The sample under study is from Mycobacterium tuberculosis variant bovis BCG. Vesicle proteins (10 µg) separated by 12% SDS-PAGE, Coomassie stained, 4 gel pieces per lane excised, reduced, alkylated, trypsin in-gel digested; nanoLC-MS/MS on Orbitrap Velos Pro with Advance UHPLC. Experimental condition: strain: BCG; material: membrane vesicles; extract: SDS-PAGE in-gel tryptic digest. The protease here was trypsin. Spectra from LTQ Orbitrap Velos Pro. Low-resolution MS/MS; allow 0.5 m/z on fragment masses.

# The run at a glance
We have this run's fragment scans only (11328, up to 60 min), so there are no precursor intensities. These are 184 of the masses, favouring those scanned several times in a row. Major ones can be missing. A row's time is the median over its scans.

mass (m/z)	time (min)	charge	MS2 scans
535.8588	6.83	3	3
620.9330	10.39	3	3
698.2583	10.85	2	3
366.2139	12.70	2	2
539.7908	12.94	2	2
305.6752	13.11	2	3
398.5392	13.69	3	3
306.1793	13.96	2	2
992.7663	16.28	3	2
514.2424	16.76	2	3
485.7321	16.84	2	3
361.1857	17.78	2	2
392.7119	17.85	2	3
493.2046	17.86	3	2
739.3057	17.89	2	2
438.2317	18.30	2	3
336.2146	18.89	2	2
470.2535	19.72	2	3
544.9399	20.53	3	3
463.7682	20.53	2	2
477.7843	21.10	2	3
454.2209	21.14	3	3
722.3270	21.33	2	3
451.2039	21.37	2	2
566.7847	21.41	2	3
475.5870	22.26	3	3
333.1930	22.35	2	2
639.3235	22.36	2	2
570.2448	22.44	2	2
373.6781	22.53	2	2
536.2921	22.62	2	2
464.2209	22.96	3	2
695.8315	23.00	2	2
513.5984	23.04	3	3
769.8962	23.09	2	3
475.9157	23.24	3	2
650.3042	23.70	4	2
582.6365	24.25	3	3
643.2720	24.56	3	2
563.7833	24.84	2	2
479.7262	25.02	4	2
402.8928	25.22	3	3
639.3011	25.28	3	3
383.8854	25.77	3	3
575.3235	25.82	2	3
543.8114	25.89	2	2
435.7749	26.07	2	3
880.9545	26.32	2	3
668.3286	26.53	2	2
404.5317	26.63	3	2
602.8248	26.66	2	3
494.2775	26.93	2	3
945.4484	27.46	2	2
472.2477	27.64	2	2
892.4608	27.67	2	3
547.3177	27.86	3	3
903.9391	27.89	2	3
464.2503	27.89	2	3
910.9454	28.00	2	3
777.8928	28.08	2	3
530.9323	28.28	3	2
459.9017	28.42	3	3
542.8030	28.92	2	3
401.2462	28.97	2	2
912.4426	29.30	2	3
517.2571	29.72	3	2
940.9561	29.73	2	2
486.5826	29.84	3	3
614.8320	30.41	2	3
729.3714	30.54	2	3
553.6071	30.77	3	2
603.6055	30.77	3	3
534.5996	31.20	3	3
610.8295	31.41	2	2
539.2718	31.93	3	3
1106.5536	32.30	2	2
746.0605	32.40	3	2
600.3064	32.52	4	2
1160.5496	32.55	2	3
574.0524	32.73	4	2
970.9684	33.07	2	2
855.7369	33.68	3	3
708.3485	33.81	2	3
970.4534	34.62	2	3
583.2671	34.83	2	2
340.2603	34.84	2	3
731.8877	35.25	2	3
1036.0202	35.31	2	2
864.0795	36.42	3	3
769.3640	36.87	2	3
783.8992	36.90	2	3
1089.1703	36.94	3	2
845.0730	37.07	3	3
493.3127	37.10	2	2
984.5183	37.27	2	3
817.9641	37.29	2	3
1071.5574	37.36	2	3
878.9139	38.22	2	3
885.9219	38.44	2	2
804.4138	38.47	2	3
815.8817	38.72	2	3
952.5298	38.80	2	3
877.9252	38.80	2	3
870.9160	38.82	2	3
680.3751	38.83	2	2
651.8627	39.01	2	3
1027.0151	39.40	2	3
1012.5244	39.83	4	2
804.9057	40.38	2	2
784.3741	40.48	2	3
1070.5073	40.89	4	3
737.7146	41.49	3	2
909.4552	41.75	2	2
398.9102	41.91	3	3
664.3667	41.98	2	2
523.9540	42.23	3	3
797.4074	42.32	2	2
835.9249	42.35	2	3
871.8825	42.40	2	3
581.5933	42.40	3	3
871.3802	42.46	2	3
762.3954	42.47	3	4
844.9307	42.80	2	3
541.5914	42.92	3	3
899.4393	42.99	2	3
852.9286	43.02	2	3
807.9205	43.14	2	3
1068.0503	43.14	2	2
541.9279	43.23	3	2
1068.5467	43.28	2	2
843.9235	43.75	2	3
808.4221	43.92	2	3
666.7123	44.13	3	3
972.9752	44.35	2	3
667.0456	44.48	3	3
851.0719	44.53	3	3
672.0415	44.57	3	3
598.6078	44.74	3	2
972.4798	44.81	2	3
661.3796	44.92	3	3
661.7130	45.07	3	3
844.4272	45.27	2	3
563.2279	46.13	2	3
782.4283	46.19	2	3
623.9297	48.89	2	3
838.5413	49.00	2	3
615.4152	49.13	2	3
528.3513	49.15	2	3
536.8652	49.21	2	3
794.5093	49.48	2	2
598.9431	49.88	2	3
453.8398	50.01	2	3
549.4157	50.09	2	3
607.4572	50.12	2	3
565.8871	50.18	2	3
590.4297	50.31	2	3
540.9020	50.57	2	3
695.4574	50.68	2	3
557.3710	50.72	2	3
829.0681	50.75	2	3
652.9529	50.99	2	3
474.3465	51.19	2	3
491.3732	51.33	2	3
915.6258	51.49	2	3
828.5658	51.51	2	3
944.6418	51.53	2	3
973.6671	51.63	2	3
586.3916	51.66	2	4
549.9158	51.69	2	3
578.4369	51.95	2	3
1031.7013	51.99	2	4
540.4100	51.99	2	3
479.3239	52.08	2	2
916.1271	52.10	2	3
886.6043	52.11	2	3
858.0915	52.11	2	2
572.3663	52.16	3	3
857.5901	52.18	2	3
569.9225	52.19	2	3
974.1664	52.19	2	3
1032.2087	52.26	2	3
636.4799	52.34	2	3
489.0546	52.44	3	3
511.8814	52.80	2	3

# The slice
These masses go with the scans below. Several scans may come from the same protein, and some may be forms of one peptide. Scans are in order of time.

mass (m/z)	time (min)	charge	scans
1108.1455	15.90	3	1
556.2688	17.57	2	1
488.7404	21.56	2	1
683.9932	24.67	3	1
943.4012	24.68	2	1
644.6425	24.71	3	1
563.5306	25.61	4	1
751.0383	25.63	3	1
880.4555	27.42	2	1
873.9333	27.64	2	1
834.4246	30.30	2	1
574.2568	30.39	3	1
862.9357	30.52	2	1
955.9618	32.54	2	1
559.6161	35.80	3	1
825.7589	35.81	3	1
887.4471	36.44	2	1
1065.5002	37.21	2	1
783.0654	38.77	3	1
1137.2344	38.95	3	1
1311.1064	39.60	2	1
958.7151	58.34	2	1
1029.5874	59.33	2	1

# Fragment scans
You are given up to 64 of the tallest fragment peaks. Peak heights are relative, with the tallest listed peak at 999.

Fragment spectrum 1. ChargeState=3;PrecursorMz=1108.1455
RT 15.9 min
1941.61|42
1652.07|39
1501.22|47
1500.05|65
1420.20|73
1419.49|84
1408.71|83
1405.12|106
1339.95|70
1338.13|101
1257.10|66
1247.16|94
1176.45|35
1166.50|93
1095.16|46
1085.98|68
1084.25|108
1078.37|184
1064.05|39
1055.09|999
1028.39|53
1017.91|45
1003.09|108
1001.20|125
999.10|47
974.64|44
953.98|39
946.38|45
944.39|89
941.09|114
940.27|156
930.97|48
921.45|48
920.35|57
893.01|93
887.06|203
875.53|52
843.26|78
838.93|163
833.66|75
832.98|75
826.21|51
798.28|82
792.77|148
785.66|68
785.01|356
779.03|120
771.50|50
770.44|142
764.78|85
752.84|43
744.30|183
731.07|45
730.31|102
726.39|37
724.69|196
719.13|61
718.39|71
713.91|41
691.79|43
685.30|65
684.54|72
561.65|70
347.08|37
Proposed sequence: no reliable match

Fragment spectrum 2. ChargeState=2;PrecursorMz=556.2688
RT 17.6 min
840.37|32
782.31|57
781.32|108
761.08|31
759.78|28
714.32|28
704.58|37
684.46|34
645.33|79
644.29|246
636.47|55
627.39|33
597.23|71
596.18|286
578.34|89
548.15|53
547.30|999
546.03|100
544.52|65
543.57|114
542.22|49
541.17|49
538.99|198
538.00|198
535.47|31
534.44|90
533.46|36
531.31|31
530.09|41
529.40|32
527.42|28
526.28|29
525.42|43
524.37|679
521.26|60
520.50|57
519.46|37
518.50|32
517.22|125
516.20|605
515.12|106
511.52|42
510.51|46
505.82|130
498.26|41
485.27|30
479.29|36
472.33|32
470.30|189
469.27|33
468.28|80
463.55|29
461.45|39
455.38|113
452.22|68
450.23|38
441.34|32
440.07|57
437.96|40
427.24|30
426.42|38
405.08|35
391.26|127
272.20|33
Proposed sequence: ATSAHQPM(ox)PR
Estimated probability: 99%
Other possibilities: none
Protein: Protease HtpX homolog (htpX, P9WHS5)
Labelled peaks: {"precursor-H2O^2": 547.30, "y4": 516.20, "b6": 596.18, "y5": 644.29, "y8^2": 470.30, "y6^2": 391.26, "y4 iso1": 517.22, "y6": 781.32, "b5": 468.28, "y5 iso1": 645.33, "b6 iso1": 597.23, "y6 iso1": 782.31, "b5-H2O": 450.23, "b5 iso1": 469.27, "y2": 272.20, "b8": 840.37}

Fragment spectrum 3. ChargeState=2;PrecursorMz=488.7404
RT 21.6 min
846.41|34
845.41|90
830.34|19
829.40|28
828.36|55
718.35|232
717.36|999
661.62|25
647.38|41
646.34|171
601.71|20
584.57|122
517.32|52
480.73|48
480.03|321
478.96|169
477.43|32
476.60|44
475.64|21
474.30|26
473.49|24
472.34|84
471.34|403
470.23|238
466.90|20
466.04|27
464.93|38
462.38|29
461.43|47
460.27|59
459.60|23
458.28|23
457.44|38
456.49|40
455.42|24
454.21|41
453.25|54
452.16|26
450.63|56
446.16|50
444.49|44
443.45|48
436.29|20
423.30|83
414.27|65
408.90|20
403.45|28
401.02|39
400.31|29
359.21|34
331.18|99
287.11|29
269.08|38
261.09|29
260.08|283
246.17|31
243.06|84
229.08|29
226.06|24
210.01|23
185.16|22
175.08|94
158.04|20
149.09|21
Proposed sequence: MQAEADALK
Estimated probability: 99%
Other possibilities: none
Protein: Encapsulin nanocompartment protein Rv1762c (Rv1762c, O06797)
Labelled peaks: {"y7": 717.36, "precursor-H2O^2": 480.03, "b2": 260.08, "y7 iso1": 718.35, "y6": 646.34, "b3 or y3": 331.18, "y8": 845.41, "b2-NH3": 243.06, "y8^2": 423.30, "b4": 460.27, "y8-NH3": 828.36, "y5": 517.32, "y4": 446.16, "y6 iso1": 647.38, "y8 iso1": 846.41, "y8-NH3 iso1": 829.40, "b8": 830.34}

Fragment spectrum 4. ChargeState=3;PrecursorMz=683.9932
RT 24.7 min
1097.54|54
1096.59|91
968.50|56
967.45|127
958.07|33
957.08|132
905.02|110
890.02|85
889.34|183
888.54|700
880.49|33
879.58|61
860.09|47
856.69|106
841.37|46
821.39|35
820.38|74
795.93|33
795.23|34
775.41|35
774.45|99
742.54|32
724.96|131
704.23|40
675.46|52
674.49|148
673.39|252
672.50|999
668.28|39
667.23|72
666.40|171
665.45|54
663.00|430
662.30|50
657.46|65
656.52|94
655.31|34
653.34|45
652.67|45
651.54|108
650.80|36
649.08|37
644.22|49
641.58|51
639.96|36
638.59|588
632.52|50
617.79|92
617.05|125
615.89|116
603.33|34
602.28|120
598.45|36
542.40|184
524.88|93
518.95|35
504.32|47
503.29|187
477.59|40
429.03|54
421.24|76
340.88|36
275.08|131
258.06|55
Proposed sequence: HHGEGGEHLEFM(ox)AVGTAVR
Estimated probability: 99%
Other possibilities: none
Protein: Encapsulin nanocompartment protein Rv1762c (Rv1762c, O06797)
Labelled peaks: {"y17^2": 888.54, "y18^3": 638.59, "y7": 673.39, "y5": 503.29, "b10^2": 542.40, "y18^2": 957.08, "b2": 275.08, "b13^2": 724.96, "y9": 967.45, "y6": 602.28, "b11^2": 615.89, "b14^2": 774.45, "y10": 1096.59, "b8^2": 421.24, "y8": 820.38, "y9 iso1": 968.50, "y10 iso1": 1097.54, "y16^2": 860.09, "y5 iso1": 504.32, "b8": 841.37, "b7": 704.23, "y8 iso1": 821.39, "y7-H2O": 655.31, "y6 iso1": 603.33}

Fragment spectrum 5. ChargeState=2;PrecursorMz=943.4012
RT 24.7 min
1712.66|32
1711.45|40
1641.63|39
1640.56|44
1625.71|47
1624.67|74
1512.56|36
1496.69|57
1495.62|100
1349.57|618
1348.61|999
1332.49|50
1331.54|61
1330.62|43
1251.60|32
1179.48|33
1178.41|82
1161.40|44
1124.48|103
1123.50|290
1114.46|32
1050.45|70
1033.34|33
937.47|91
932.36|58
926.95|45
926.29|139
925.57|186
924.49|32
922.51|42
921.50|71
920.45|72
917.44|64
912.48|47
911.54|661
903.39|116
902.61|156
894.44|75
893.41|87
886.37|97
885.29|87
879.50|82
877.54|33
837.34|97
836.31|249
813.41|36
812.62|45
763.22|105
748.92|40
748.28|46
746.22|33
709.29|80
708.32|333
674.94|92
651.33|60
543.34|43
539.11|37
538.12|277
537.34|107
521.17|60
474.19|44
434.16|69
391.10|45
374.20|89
Proposed sequence: NM(ox)EM(ox)PQWTQGNYQAR
Estimated probability: 99%
Other possibilities: none
Protein: Encapsulin nanocompartment protein Rv1762c (Rv1762c, O06797)
Labelled peaks: {"y11": 1348.61, "y6": 708.32, "y9": 1123.50, "b4": 538.12, "y7": 836.31, "y4": 537.34, "b6": 763.22, "y9 iso1": 1124.48, "y12": 1495.62, "y7 iso1": 837.34, "y14^2": 886.37, "y11^2": 674.94, "y8": 937.47, "y3": 374.20, "b9": 1178.41, "y6 iso1": 709.29, "y13": 1624.67, "y8-NH3": 920.45, "b8": 1050.45, "y5": 651.33, "b4-NH3": 521.17, "b7-NH3": 932.36, "y12 iso1": 1496.69, "y13 iso1": 1625.71, "y12^2": 748.28, "b3": 391.10, "b9-NH3": 1161.40, "b13": 1640.56, "y11-H2O": 1330.62, "b13 iso1": 1641.63, "b4 iso1": 539.11, "b12": 1512.56, "b8-NH3": 1033.34, "b9 iso1": 1179.48, "b6-NH3": 746.22, "y10": 1251.60}

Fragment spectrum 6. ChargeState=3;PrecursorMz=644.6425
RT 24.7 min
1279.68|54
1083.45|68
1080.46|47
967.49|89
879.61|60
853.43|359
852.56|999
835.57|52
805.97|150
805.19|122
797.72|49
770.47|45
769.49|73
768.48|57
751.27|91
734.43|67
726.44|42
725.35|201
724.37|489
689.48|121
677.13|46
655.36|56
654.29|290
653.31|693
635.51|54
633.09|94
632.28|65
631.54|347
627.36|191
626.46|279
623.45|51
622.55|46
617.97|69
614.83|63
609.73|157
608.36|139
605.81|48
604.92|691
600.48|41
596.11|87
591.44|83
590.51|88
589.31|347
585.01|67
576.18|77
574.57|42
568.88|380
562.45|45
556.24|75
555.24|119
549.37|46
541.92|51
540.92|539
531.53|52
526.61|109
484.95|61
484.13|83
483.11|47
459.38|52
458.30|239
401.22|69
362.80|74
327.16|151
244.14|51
Proposed sequence: AM(ox)HAQPVSELQAPAM(ox)YR
Estimated probability: 99%
Other possibilities: none
Protein: Protease HtpX homolog (htpX, P9WHS5)
Labelled peaks: {"y7": 852.56, "y5": 653.31, "b11^2": 604.92, "b10^2": 540.92, "y6": 724.37, "y7 iso1": 853.43, "b12-H2O^2": 631.54, "y5 iso1": 654.29, "y6 iso1": 725.35, "y12^2": 689.48, "b5": 555.24, "b7": 751.27, "b9": 967.49, "b11-H2O^2 or b11-NH3^2": 596.11, "b9^2": 484.13, "y6^2": 362.80, "b7-NH3": 734.43, "b16^2": 879.61, "b12": 1279.68, "b10": 1080.46}

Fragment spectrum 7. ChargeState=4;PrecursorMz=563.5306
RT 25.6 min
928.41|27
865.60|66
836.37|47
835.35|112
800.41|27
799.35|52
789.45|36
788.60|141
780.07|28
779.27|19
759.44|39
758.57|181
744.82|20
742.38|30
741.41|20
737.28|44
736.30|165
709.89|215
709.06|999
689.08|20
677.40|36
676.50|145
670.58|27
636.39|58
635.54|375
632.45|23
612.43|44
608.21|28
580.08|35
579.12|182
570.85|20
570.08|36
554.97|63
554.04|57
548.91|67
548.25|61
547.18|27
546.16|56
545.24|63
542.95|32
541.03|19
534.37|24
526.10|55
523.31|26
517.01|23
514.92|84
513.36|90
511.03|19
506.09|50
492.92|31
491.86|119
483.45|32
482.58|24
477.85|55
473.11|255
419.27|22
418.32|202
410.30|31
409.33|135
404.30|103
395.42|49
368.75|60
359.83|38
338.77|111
Proposed sequence: SHPGGGDQVFIQGHASPGIYAR
Estimated probability: 99%
Other possibilities: none
Protein: Pyruvate dehydrogenase E1 component (aceE, P9WIS9)
Labelled peaks: {"y13^2": 709.06, "y12^2": 635.54, "y13^3": 473.11, "y11^2 or y5": 579.12, "y14^2": 758.57, "b8": 736.30, "y6 or y20^3": 676.50, "b16^2": 788.60, "y3": 409.33, "b10^2": 491.86, "b9": 835.35, "y6^2": 338.77, "y10^2": 514.92, "b9 iso1": 836.37, "b8 iso1": 737.28, "y3 iso1": 410.30, "b7": 608.21}

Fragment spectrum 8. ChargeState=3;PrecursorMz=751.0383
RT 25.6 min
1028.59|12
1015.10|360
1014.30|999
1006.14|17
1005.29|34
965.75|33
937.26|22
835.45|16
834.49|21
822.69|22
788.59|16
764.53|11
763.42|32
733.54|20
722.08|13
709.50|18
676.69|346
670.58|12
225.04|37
Proposed sequence: SHPGGGDQVFIQGHASPGIYAR
Estimated probability: 90%
Other possibilities: none
Protein: Pyruvate dehydrogenase E1 component (aceE, P9WIS9)
Labelled peaks: {"y20^2": 1014.30, "y20^3": 676.69, "b2": 225.04, "y20-H2O^2": 1005.29, "y19^2": 965.75, "y7": 763.42, "y18^2": 937.26, "y15^2": 822.69, "y8": 834.49, "y10": 1028.59, "y7 iso1": 764.53}

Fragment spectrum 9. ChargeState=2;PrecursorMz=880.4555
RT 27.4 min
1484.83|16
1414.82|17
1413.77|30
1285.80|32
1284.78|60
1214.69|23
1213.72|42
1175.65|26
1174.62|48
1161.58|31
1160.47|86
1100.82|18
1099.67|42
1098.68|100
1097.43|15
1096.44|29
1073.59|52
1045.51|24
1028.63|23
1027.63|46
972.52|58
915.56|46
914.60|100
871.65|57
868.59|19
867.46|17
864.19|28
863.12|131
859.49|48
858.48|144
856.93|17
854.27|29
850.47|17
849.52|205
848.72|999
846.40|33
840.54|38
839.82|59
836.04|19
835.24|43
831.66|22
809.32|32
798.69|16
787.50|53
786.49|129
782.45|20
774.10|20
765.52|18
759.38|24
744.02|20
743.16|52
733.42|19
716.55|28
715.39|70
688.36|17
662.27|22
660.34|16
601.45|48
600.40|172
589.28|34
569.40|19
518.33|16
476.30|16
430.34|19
Proposed sequence: M(ox)QAEADALKADGIVGVR
Estimated probability: 99%
Other possibilities: none
Protein: Encapsulin nanocompartment protein Rv1762c (Rv1762c, O06797)
Labelled peaks: {"y6": 600.40, "y8": 786.49, "y9": 914.60, "y11": 1098.68, "b11": 1160.47, "y7": 715.39, "y13": 1284.78, "precursor-H2O^2": 871.65, "y8 iso1": 787.50, "y15^2": 743.16, "y6 iso1": 601.45, "y10": 1027.63, "y9 iso1": 915.56, "y11 iso1": 1099.67, "y12": 1213.72, "b8": 846.40, "y13 iso1": 1285.80, "b11 iso1": 1161.58, "y14": 1413.77, "y7 iso1": 716.55, "b10": 1045.51, "y12 iso1": 1214.69, "b6": 662.27, "y4": 430.34, "y14 iso1": 1414.82}

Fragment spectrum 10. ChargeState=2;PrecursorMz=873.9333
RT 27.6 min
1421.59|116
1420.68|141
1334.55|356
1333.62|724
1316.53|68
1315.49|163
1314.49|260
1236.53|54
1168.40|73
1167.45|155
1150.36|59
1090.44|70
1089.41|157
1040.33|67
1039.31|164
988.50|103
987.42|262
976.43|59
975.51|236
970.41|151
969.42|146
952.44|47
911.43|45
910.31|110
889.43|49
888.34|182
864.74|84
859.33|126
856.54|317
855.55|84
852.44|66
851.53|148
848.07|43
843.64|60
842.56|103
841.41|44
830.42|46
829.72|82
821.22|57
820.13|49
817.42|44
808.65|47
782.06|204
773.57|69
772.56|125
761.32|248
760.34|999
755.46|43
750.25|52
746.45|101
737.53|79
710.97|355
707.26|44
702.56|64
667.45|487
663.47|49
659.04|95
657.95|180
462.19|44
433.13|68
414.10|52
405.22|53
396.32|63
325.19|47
Proposed sequence: IAAASPFNSQPNC(cam)TLR
Estimated probability: 99%
Other possibilities: none
Protein: Uncharacterized membrane protein Rv3691 (Rv3691, O69659)
Labelled peaks: {"y6": 760.34, "y11": 1333.62, "y11^2": 667.45, "y11 iso1": 1334.55, "y12^2": 710.97, "b10": 987.42, "y6 iso1": 761.32, "y8": 975.51, "y14^2": 782.06, "y7": 888.34, "y9": 1089.41, "b10-NH3": 970.41, "b10-H2O": 969.42, "y12": 1420.68, "b9": 859.33, "y12 iso1": 1421.59, "b10 iso1": 988.50, "y13^2": 746.45, "precursor-H2O^2": 864.74, "y9 iso1": 1090.44, "b5-H2O": 396.32, "y8 iso1": 976.43, "y10": 1236.53, "b5": 414.10, "y7 iso1": 889.43, "y5": 663.47, "b9-H2O": 841.41, "y15^2": 817.42, "b8-NH3": 755.46}

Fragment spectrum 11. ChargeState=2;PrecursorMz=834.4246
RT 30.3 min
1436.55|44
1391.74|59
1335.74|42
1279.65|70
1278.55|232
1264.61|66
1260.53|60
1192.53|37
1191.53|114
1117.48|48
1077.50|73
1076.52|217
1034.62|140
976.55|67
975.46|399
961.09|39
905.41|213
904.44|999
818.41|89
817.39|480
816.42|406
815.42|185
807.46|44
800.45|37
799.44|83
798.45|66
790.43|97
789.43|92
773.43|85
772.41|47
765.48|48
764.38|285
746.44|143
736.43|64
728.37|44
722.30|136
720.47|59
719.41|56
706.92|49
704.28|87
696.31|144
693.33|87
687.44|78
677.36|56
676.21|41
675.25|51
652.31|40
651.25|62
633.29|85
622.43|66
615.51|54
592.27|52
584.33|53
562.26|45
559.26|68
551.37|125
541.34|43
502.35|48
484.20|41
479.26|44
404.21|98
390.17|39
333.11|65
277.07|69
Proposed sequence: LYISDTAAPNAFATGR
Estimated probability: 99%
Other possibilities: none
Protein: Protease HtpX homolog (htpX, P9WHS5)
Labelled peaks: {"y9": 904.44, "b8-H2O": 817.39, "y8-NH3": 816.42, "y10": 975.46, "b7": 764.38, "y13": 1278.55, "y11": 1076.52, "y9 iso1": 905.41, "y8-H2O": 815.42, "y14^2": 696.31, "b7-H2O": 746.44, "y5": 551.37, "y12": 1191.53, "y4": 404.21, "b8-H2O iso1": 818.41, "b6": 693.33, "y11 iso1": 1077.50, "y13 iso1": 1279.65, "b2": 277.07, "y10 iso1": 976.55, "y6": 622.43, "b12": 1264.61, "y3": 333.11, "y13-H2O": 1260.53, "y14": 1391.74, "y7-NH3": 719.41, "b5": 592.27, "b6-H2O": 675.25, "b7 iso1": 765.48, "b11": 1117.48, "a8": 807.46, "b14": 1436.55, "b13": 1335.74, "b3": 390.17, "y12 iso1": 1192.53}

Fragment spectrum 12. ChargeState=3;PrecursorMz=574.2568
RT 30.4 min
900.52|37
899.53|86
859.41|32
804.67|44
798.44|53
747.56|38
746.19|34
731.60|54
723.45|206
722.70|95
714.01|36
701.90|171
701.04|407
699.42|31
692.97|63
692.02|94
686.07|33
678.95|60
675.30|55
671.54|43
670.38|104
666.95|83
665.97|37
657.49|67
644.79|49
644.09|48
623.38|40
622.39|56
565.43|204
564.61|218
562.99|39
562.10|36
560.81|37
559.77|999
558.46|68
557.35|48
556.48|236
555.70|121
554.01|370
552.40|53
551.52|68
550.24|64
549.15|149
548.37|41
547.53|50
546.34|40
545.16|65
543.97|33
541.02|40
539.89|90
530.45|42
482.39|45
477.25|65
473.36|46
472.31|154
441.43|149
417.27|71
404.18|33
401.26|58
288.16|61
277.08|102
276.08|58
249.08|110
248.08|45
Proposed sequence: LYISDTAAPNAFATGR, carrying an iron(III) ion in place of three protons (+52.911 Da) at an undetermined site
Estimated probability: 40%
Other possibilities: none
Protein: Protease HtpX homolog (htpX, P9WHS5), if the peptide is right
Labelled peaks: {"a2": 249.08, "b2": 277.08, "y14^2": 722.70, "y8^2": 417.27, "b4": 477.25, "y6": 622.39, "b6": 746.19, "y4": 404.18}

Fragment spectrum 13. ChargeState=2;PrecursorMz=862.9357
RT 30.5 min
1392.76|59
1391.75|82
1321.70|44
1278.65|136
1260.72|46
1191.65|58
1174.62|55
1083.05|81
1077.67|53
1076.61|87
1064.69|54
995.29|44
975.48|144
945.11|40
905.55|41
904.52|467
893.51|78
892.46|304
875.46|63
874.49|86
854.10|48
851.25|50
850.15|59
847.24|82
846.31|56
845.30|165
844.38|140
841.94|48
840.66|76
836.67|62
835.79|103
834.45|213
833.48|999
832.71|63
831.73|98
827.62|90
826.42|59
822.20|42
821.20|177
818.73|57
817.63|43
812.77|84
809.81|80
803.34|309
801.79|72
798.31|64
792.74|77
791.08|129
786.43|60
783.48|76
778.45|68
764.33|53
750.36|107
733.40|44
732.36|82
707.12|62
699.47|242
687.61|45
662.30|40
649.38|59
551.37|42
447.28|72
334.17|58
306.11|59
Against scan 11, this peptide measures about 57.02 Da heavier. The peaks in common include that scan's y5, y9, y10, y11, y12, y13 and y14. Shifted by that mass: that scan's b2 to 334.17, b3 to 447.28, b5 to 649.38, b6 to 750.36, b12 to 1321.70.
Proposed sequence: (cam)-LYISDTAAPNAFATGR
Estimated probability: 65%
Other possibilities: none
Protein: Protease HtpX homolog (htpX, P9WHS5), if the peptide is right
Labelled peaks: {"y8": 833.48, "y9": 904.52, "b7-H2O": 803.34, "b8": 892.46, "y8 iso1": 834.45, "y10": 975.48, "y13": 1278.65, "b6": 750.36, "y11": 1076.61, "b8-H2O": 874.49, "y14": 1391.75, "b6-H2O": 732.36, "b8 iso1": 893.51, "b3": 447.28, "b13": 1392.76, "b5": 649.38, "b2": 334.17, "y12": 1191.65, "y11 iso1": 1077.67, "precursor-H2O^2": 854.10, "y13-H2O": 1260.72, "b12": 1321.70, "y5": 551.37, "y9 iso1": 905.55}

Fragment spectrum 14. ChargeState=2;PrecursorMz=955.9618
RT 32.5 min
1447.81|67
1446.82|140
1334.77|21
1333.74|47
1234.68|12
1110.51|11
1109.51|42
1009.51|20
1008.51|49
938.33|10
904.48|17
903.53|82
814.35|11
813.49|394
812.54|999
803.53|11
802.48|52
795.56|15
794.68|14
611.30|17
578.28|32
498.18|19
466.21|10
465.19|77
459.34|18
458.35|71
Proposed sequence: RTGSGETITPSFVLPM(ox)DS
Estimated probability: 90%
Other possibilities: none
Protein: Encapsulin nanocompartment protein Rv1762c (Rv1762c, O06797)
Labelled peaks: {"b14": 1446.82, "b9": 903.53, "y4": 465.19, "b14 iso1": 1447.81, "b8": 802.48, "y9": 1008.51, "b13": 1333.74, "y10": 1109.51, "y5": 578.28, "b13 iso1": 1334.77, "y9 iso1": 1009.51, "b9 iso1": 904.48, "b12": 1234.68, "b8 iso1": 803.53, "y10 iso1": 1110.51, "y4 iso1": 466.21}

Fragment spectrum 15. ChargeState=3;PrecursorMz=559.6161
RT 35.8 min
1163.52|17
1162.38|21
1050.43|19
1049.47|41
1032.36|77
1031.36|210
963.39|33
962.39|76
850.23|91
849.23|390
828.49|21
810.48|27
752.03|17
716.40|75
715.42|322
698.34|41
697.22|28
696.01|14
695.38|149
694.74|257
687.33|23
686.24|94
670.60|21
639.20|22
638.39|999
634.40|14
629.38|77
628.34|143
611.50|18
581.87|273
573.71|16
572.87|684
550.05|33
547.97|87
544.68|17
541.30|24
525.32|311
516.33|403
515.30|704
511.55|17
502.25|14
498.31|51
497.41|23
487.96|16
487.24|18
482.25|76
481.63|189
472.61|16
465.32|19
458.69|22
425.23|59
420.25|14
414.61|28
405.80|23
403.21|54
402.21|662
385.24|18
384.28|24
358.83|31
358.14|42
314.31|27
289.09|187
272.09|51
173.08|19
Proposed sequence: not identified

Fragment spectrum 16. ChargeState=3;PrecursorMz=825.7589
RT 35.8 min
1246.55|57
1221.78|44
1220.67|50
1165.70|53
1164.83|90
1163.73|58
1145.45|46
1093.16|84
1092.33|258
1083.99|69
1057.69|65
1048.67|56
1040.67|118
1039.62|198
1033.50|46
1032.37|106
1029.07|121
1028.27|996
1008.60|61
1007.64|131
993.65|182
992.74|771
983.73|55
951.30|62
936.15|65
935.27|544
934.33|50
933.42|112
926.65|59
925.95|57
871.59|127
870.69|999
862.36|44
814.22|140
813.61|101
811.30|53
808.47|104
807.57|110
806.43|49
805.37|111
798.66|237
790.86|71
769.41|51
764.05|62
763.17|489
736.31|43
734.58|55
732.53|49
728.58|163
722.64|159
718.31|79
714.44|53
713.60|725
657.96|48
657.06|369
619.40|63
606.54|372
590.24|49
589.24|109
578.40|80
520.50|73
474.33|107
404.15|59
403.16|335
Proposed sequence: EYQADESGAVLTGDPLALASALRK
Estimated probability: 99%
Other possibilities: none
Protein: Protease HtpX homolog (htpX, P9WHS5)
Labelled peaks: {"y18^2": 870.69, "y21^2": 1028.27, "y20^2": 992.74, "y14^2": 713.60, "y19^2": 935.27, "y15^2": 763.17, "y12^2": 606.54, "y13^2": 657.06, "b3-H2O": 403.16, "y22^2": 1092.33, "y16^2": 798.66, "y10": 1039.62, "y22^3": 728.58, "y10 iso1": 1040.67, "b9-H2O": 933.42, "b7-H2O": 805.37, "b5-H2O": 589.24, "b4-H2O": 474.33, "b10-H2O": 1032.37, "y23-H2O^2 or b23^2": 1164.83, "b6-H2O": 718.31, "y10^2": 520.50, "b9": 951.30, "b12-H2O": 1246.55, "b7-H2O iso1": 806.43, "b11-H2O": 1145.45, "b8-H2O": 862.36, "b6": 736.31}

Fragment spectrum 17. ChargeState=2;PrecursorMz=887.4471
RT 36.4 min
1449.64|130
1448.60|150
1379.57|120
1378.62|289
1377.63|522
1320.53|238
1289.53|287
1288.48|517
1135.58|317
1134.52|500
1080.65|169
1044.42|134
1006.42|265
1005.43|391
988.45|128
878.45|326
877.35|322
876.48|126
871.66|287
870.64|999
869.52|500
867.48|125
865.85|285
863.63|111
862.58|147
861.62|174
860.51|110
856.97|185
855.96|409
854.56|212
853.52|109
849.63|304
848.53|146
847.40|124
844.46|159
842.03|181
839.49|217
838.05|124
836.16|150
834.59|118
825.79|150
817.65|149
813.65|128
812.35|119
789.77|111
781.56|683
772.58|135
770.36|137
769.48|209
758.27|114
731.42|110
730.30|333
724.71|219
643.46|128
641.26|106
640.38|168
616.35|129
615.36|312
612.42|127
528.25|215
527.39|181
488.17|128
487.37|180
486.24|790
Proposed sequence: VLLAGWEQFDEPVDR
Estimated probability: 99%
Other possibilities: none
Protein: Cyclopropane mycolic acid synthase 1 (cmaA1, P9WPB7)
Labelled peaks: {"y4": 486.24, "y13^2": 781.56, "y11": 1377.63, "b11": 1288.48, "y9": 1134.52, "y8": 1005.43, "y6": 730.30, "precursor-H2O^2": 878.45, "y7": 877.35, "y9 iso1": 1135.58, "y5": 615.36, "y11 iso1": 1378.62, "b11 iso1": 1289.53, "y8 iso1": 1006.42, "y10": 1320.53, "b7": 769.48, "y4 iso1": 487.37, "b6": 640.38, "y12": 1448.60, "b9": 1044.42, "y12 iso1": 1449.64, "y5 iso1": 616.35, "y8-NH3": 988.45, "a6": 612.42, "y14^2": 838.05, "y6 iso1": 731.42}

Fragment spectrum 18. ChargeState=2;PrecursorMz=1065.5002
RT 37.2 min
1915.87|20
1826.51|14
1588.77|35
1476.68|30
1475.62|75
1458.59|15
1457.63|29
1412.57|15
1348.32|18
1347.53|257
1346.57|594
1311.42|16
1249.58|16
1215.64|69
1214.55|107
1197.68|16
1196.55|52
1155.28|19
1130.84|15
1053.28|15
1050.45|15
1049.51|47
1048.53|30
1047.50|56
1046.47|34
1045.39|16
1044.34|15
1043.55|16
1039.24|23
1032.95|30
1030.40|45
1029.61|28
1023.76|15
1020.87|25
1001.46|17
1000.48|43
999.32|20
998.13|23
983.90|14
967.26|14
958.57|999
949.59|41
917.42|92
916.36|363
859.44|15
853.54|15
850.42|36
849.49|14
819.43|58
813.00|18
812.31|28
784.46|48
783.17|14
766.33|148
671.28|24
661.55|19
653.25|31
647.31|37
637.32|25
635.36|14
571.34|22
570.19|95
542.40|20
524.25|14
Proposed sequence: TIPTELEPWFPGDEDVER
Estimated probability: 99%
Other possibilities: none
Protein: Pyruvate dehydrogenase E1 component (aceE, P9WIS9)
Labelled peaks: {"y16^2": 958.57, "y11": 1346.57, "y8": 916.36, "y11 iso1": 1347.53, "b7-H2O": 766.33, "b10": 1214.55, "y8 iso1": 917.42, "y12": 1475.62, "b10 iso1": 1215.64, "y7": 819.43, "b10-H2O": 1196.55, "b7": 784.46, "b9-H2O": 1049.51, "y16-H2O^2": 949.59, "y5": 647.31, "y14-H2O^2": 850.42, "y13": 1588.77, "y9-NH3": 1046.47, "y12 iso1": 1476.68, "y12-H2O": 1457.63, "b6-H2O": 637.32, "b5": 542.40, "b10-H2O iso1": 1197.68, "b9-H2O iso1": 1050.45, "b5-H2O": 524.25}

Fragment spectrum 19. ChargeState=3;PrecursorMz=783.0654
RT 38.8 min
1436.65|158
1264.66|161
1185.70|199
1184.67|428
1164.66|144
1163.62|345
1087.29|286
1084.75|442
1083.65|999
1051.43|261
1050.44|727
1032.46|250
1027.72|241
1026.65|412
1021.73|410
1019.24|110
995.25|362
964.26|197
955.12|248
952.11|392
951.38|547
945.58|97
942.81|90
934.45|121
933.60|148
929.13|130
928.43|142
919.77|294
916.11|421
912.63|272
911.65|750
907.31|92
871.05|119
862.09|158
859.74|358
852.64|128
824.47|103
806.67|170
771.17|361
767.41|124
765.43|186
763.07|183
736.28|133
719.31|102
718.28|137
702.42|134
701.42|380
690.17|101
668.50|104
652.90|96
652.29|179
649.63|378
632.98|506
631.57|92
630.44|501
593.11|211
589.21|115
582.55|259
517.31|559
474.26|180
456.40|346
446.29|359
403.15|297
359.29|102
Against scan 16, the neutral mass is about 128.08 Da lighter. Recurring here: that scan's b6 and b9. Moved by the same mass, divided by the ion's charge: that scan's y10 to 911.65 (y9 here), y10^2 to 456.40 (y9^2 here), y13^2 to 593.11 (y12^2 here), y14^2 to 649.63 (y13^2 here), y18^2 to 806.67 (y17^2 here).
Proposed sequence: EYQADESGAVLTGDPLALASALR
Estimated probability: 99%
Other possibilities: none
Protein: Protease HtpX homolog (htpX, P9WHS5)
Labelled peaks: {"y11": 1083.65, "y9": 911.65, "b10": 1050.44, "y5": 517.31, "b9": 951.38, "b12^2": 632.98, "y6": 630.44, "y11 iso1": 1084.75, "y12": 1184.67, "b18^2": 916.11, "y10": 1026.65, "b21-H2O^2": 1021.73, "y7": 701.42, "y13^2": 649.63, "b20^2": 995.25, "y4": 446.29, "b17^2": 859.74, "y9^2": 456.40, "b11": 1163.62, "b3-H2O": 403.15, "b22^2": 1087.29, "y9 iso1": 912.63, "b10 iso1": 1051.43, "b11^2": 582.55, "b10-H2O": 1032.46, "y20-H2O^2": 955.12, "y10 iso1": 1027.72, "y12^2": 593.11, "y12 iso1": 1185.70, "y20^2": 964.26, "y16^2": 763.07, "b4-H2O": 474.26, "b13-H2O^2": 652.29, "y17^2": 806.67, "b12": 1264.66, "b14": 1436.65, "y18-H2O^2": 862.09, "b11 iso1": 1164.66, "y19^2": 928.43, "b6-H2O": 718.28, "y7 iso1": 702.42, "b6": 736.28, "b15^2": 767.41, "y18^2": 871.05, "b5-H2O": 589.21, "y21-H2O^2": 1019.24, "y3": 359.29, "y6 iso1": 631.57}

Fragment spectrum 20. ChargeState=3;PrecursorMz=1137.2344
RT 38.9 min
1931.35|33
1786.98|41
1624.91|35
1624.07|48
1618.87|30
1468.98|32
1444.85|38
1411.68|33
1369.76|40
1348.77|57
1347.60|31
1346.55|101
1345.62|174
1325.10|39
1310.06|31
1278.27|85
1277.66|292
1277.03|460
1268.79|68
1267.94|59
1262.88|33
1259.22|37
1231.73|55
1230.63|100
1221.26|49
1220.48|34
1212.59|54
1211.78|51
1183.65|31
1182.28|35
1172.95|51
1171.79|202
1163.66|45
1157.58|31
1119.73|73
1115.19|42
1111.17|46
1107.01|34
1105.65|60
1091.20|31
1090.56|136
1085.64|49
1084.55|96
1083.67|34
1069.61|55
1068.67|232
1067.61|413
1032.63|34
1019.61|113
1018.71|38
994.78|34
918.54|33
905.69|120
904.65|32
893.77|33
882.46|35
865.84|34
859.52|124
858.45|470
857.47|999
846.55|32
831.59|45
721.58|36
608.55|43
Proposed sequence: KLGIPVIAILDTN(deam)C(cam)DPDEVDYPIPGNDDAIR
Estimated probability: 35%
Other possibilities: KLGIPVIAILDTNC(cam)DPDEVDYPIPGNDDAIR via the M+1 peak (10%)
Protein: Small ribosomal subunit protein uS2 (rpsB, P9WH39), if the peptide is right
Labelled peaks, assuming the first: {"y8": 857.47, "y8 iso1": 858.45, "b23^2": 1277.03, "y10": 1067.61, "y10 iso1": 1068.67, "b20^2": 1090.56, "b9": 905.69, "y11": 1230.63, "y11 iso1": 1231.73, "b22-H2O^2": 1211.78, "b6": 608.55, "y13": 1444.85, "b10": 1018.71, "b7": 721.58, "b27^2": 1468.98}

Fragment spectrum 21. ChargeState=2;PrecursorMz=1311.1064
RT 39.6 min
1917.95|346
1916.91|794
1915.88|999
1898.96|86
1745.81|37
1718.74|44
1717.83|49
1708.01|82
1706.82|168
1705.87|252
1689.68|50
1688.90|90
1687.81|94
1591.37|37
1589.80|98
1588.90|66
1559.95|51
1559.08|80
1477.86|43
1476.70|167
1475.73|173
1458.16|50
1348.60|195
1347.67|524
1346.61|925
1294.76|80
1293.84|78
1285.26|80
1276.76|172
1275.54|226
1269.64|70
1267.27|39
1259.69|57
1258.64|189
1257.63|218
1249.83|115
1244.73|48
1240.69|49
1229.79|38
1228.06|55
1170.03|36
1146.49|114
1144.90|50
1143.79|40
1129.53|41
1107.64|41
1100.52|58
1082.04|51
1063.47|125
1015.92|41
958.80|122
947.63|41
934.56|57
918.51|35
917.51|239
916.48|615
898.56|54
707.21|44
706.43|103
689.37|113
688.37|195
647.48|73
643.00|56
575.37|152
Relative to scan 18, this peptide measures about 491.21 Da heavier. Recurring here: scan 18's y5, y8, y11, y12, y13 and y16^2. Shifted by that mass: that scan's b7 to 1275.54 (b11 here), b10 to 1705.87 (b14 here).
Proposed sequence: DYVNTIPTELEPWFPGDEDVER
Estimated probability: 90%
Other possibilities: none
Protein: Pyruvate dehydrogenase E1 component (aceE, P9WIS9)
Labelled peaks: {"y16": 1915.88, "y11": 1346.61, "y16 iso1": 1916.91, "y8": 916.48, "y11 iso1": 1347.67, "b14": 1705.87, "y8 iso1": 917.51, "b11": 1275.54, "b11-H2O": 1257.63, "b6-H2O": 688.37, "y12": 1475.73, "b14 iso1": 1706.82, "y12 iso1": 1476.70, "b5-H2O": 575.37, "y9": 1063.47, "y16^2": 958.80, "y10": 1249.83, "b10": 1146.49, "b6": 706.43, "b14-H2O": 1687.81, "y16-NH3": 1898.96, "y5": 647.48, "y13": 1588.90, "y8-H2O": 898.56, "y14": 1717.83, "y21-H2O^2": 1244.73, "y14 iso1": 1718.74, "b10-NH3": 1129.53}

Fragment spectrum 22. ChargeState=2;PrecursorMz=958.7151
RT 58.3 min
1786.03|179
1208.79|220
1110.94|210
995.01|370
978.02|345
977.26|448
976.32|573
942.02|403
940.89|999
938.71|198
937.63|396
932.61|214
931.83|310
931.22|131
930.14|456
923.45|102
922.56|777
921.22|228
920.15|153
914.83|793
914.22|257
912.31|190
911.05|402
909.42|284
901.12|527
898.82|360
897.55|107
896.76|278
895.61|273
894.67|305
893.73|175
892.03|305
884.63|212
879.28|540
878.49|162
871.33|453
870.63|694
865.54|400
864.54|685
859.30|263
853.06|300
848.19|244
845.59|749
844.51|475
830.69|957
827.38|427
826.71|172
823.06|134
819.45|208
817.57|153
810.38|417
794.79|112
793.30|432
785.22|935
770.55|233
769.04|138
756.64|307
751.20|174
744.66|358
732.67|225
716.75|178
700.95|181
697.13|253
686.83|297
Proposed sequence: no reliable match

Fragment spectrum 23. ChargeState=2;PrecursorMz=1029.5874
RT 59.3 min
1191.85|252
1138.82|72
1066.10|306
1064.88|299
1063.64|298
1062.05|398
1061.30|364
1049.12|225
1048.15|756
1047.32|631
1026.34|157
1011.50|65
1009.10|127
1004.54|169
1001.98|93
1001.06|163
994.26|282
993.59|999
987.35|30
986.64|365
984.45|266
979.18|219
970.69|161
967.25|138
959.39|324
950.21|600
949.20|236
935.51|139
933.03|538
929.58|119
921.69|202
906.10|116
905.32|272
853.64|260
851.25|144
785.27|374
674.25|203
Proposed sequence: no reliable match

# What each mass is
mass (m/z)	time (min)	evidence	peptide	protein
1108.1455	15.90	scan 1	unknown	-
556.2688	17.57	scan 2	ATSAHQPM(ox)PR	htpX
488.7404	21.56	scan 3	MQAEADALK	Rv1762c
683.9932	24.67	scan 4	HHGEGGEHLEFM(ox)AVGTAVR	Rv1762c
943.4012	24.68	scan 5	NM(ox)EM(ox)PQWTQGNYQAR	Rv1762c
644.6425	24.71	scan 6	AM(ox)HAQPVSELQAPAM(ox)YR	htpX
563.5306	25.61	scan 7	SHPGGGDQVFIQGHASPGIYAR	aceE
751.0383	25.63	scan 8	SHPGGGDQVFIQGHASPGIYAR	aceE
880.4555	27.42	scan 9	M(ox)QAEADALKADGIVGVR	Rv1762c
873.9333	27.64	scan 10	IAAASPFNSQPNC(cam)TLR	Rv3691
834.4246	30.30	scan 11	LYISDTAAPNAFATGR	htpX
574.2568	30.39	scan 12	LYISDTAAPNAFATGR and an iron(III) ion in place of three protons (+52.911 Da), position not fixed by the fragments (only a guess)	htpX, if the peptide is right
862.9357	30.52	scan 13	(cam)-LYISDTAAPNAFATGR (uncertain)	htpX, if the peptide is right
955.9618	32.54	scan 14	RTGSGETITPSFVLPM(ox)DS	Rv1762c
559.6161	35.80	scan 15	unknown	-
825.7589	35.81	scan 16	EYQADESGAVLTGDPLALASALRK	htpX
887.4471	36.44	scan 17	VLLAGWEQFDEPVDR	cmaA1
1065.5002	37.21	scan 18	TIPTELEPWFPGDEDVER	aceE
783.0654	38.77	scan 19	EYQADESGAVLTGDPLALASALR	htpX
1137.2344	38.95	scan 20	KLGIPVIAILDTN(deam)C(cam)DPDEVDYPIPGNDDAIR (only a guess)	rpsB, if the peptide is right
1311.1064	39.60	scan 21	DYVNTIPTELEPWFPGDEDVER	aceE
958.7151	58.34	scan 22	unknown	-
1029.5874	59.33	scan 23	unknown	-

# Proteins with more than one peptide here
- Scans 2, 6, 11, 16 and 19: 5 peptides of Protease HtpX homolog (htpX, P9WHS5). These scans cover residues 60-76, 82-107 and 206-229 of its 286 residues. Scans 12 and 13 may belong here too.
- Scans 3, 4, 5, 9 and 14: 5 peptides of Encapsulin nanocompartment protein Rv1762c (Rv1762c, O06797). These scans cover residues 83-99, 104-122, 184-198 and 245-262 of its 262 residues.
- Scans 7, 8, 18 and 21: 3 peptides of Pyruvate dehydrogenase E1 component (aceE, P9WIS9). These scans cover residues 86-107 and 157-178 of its 930 residues.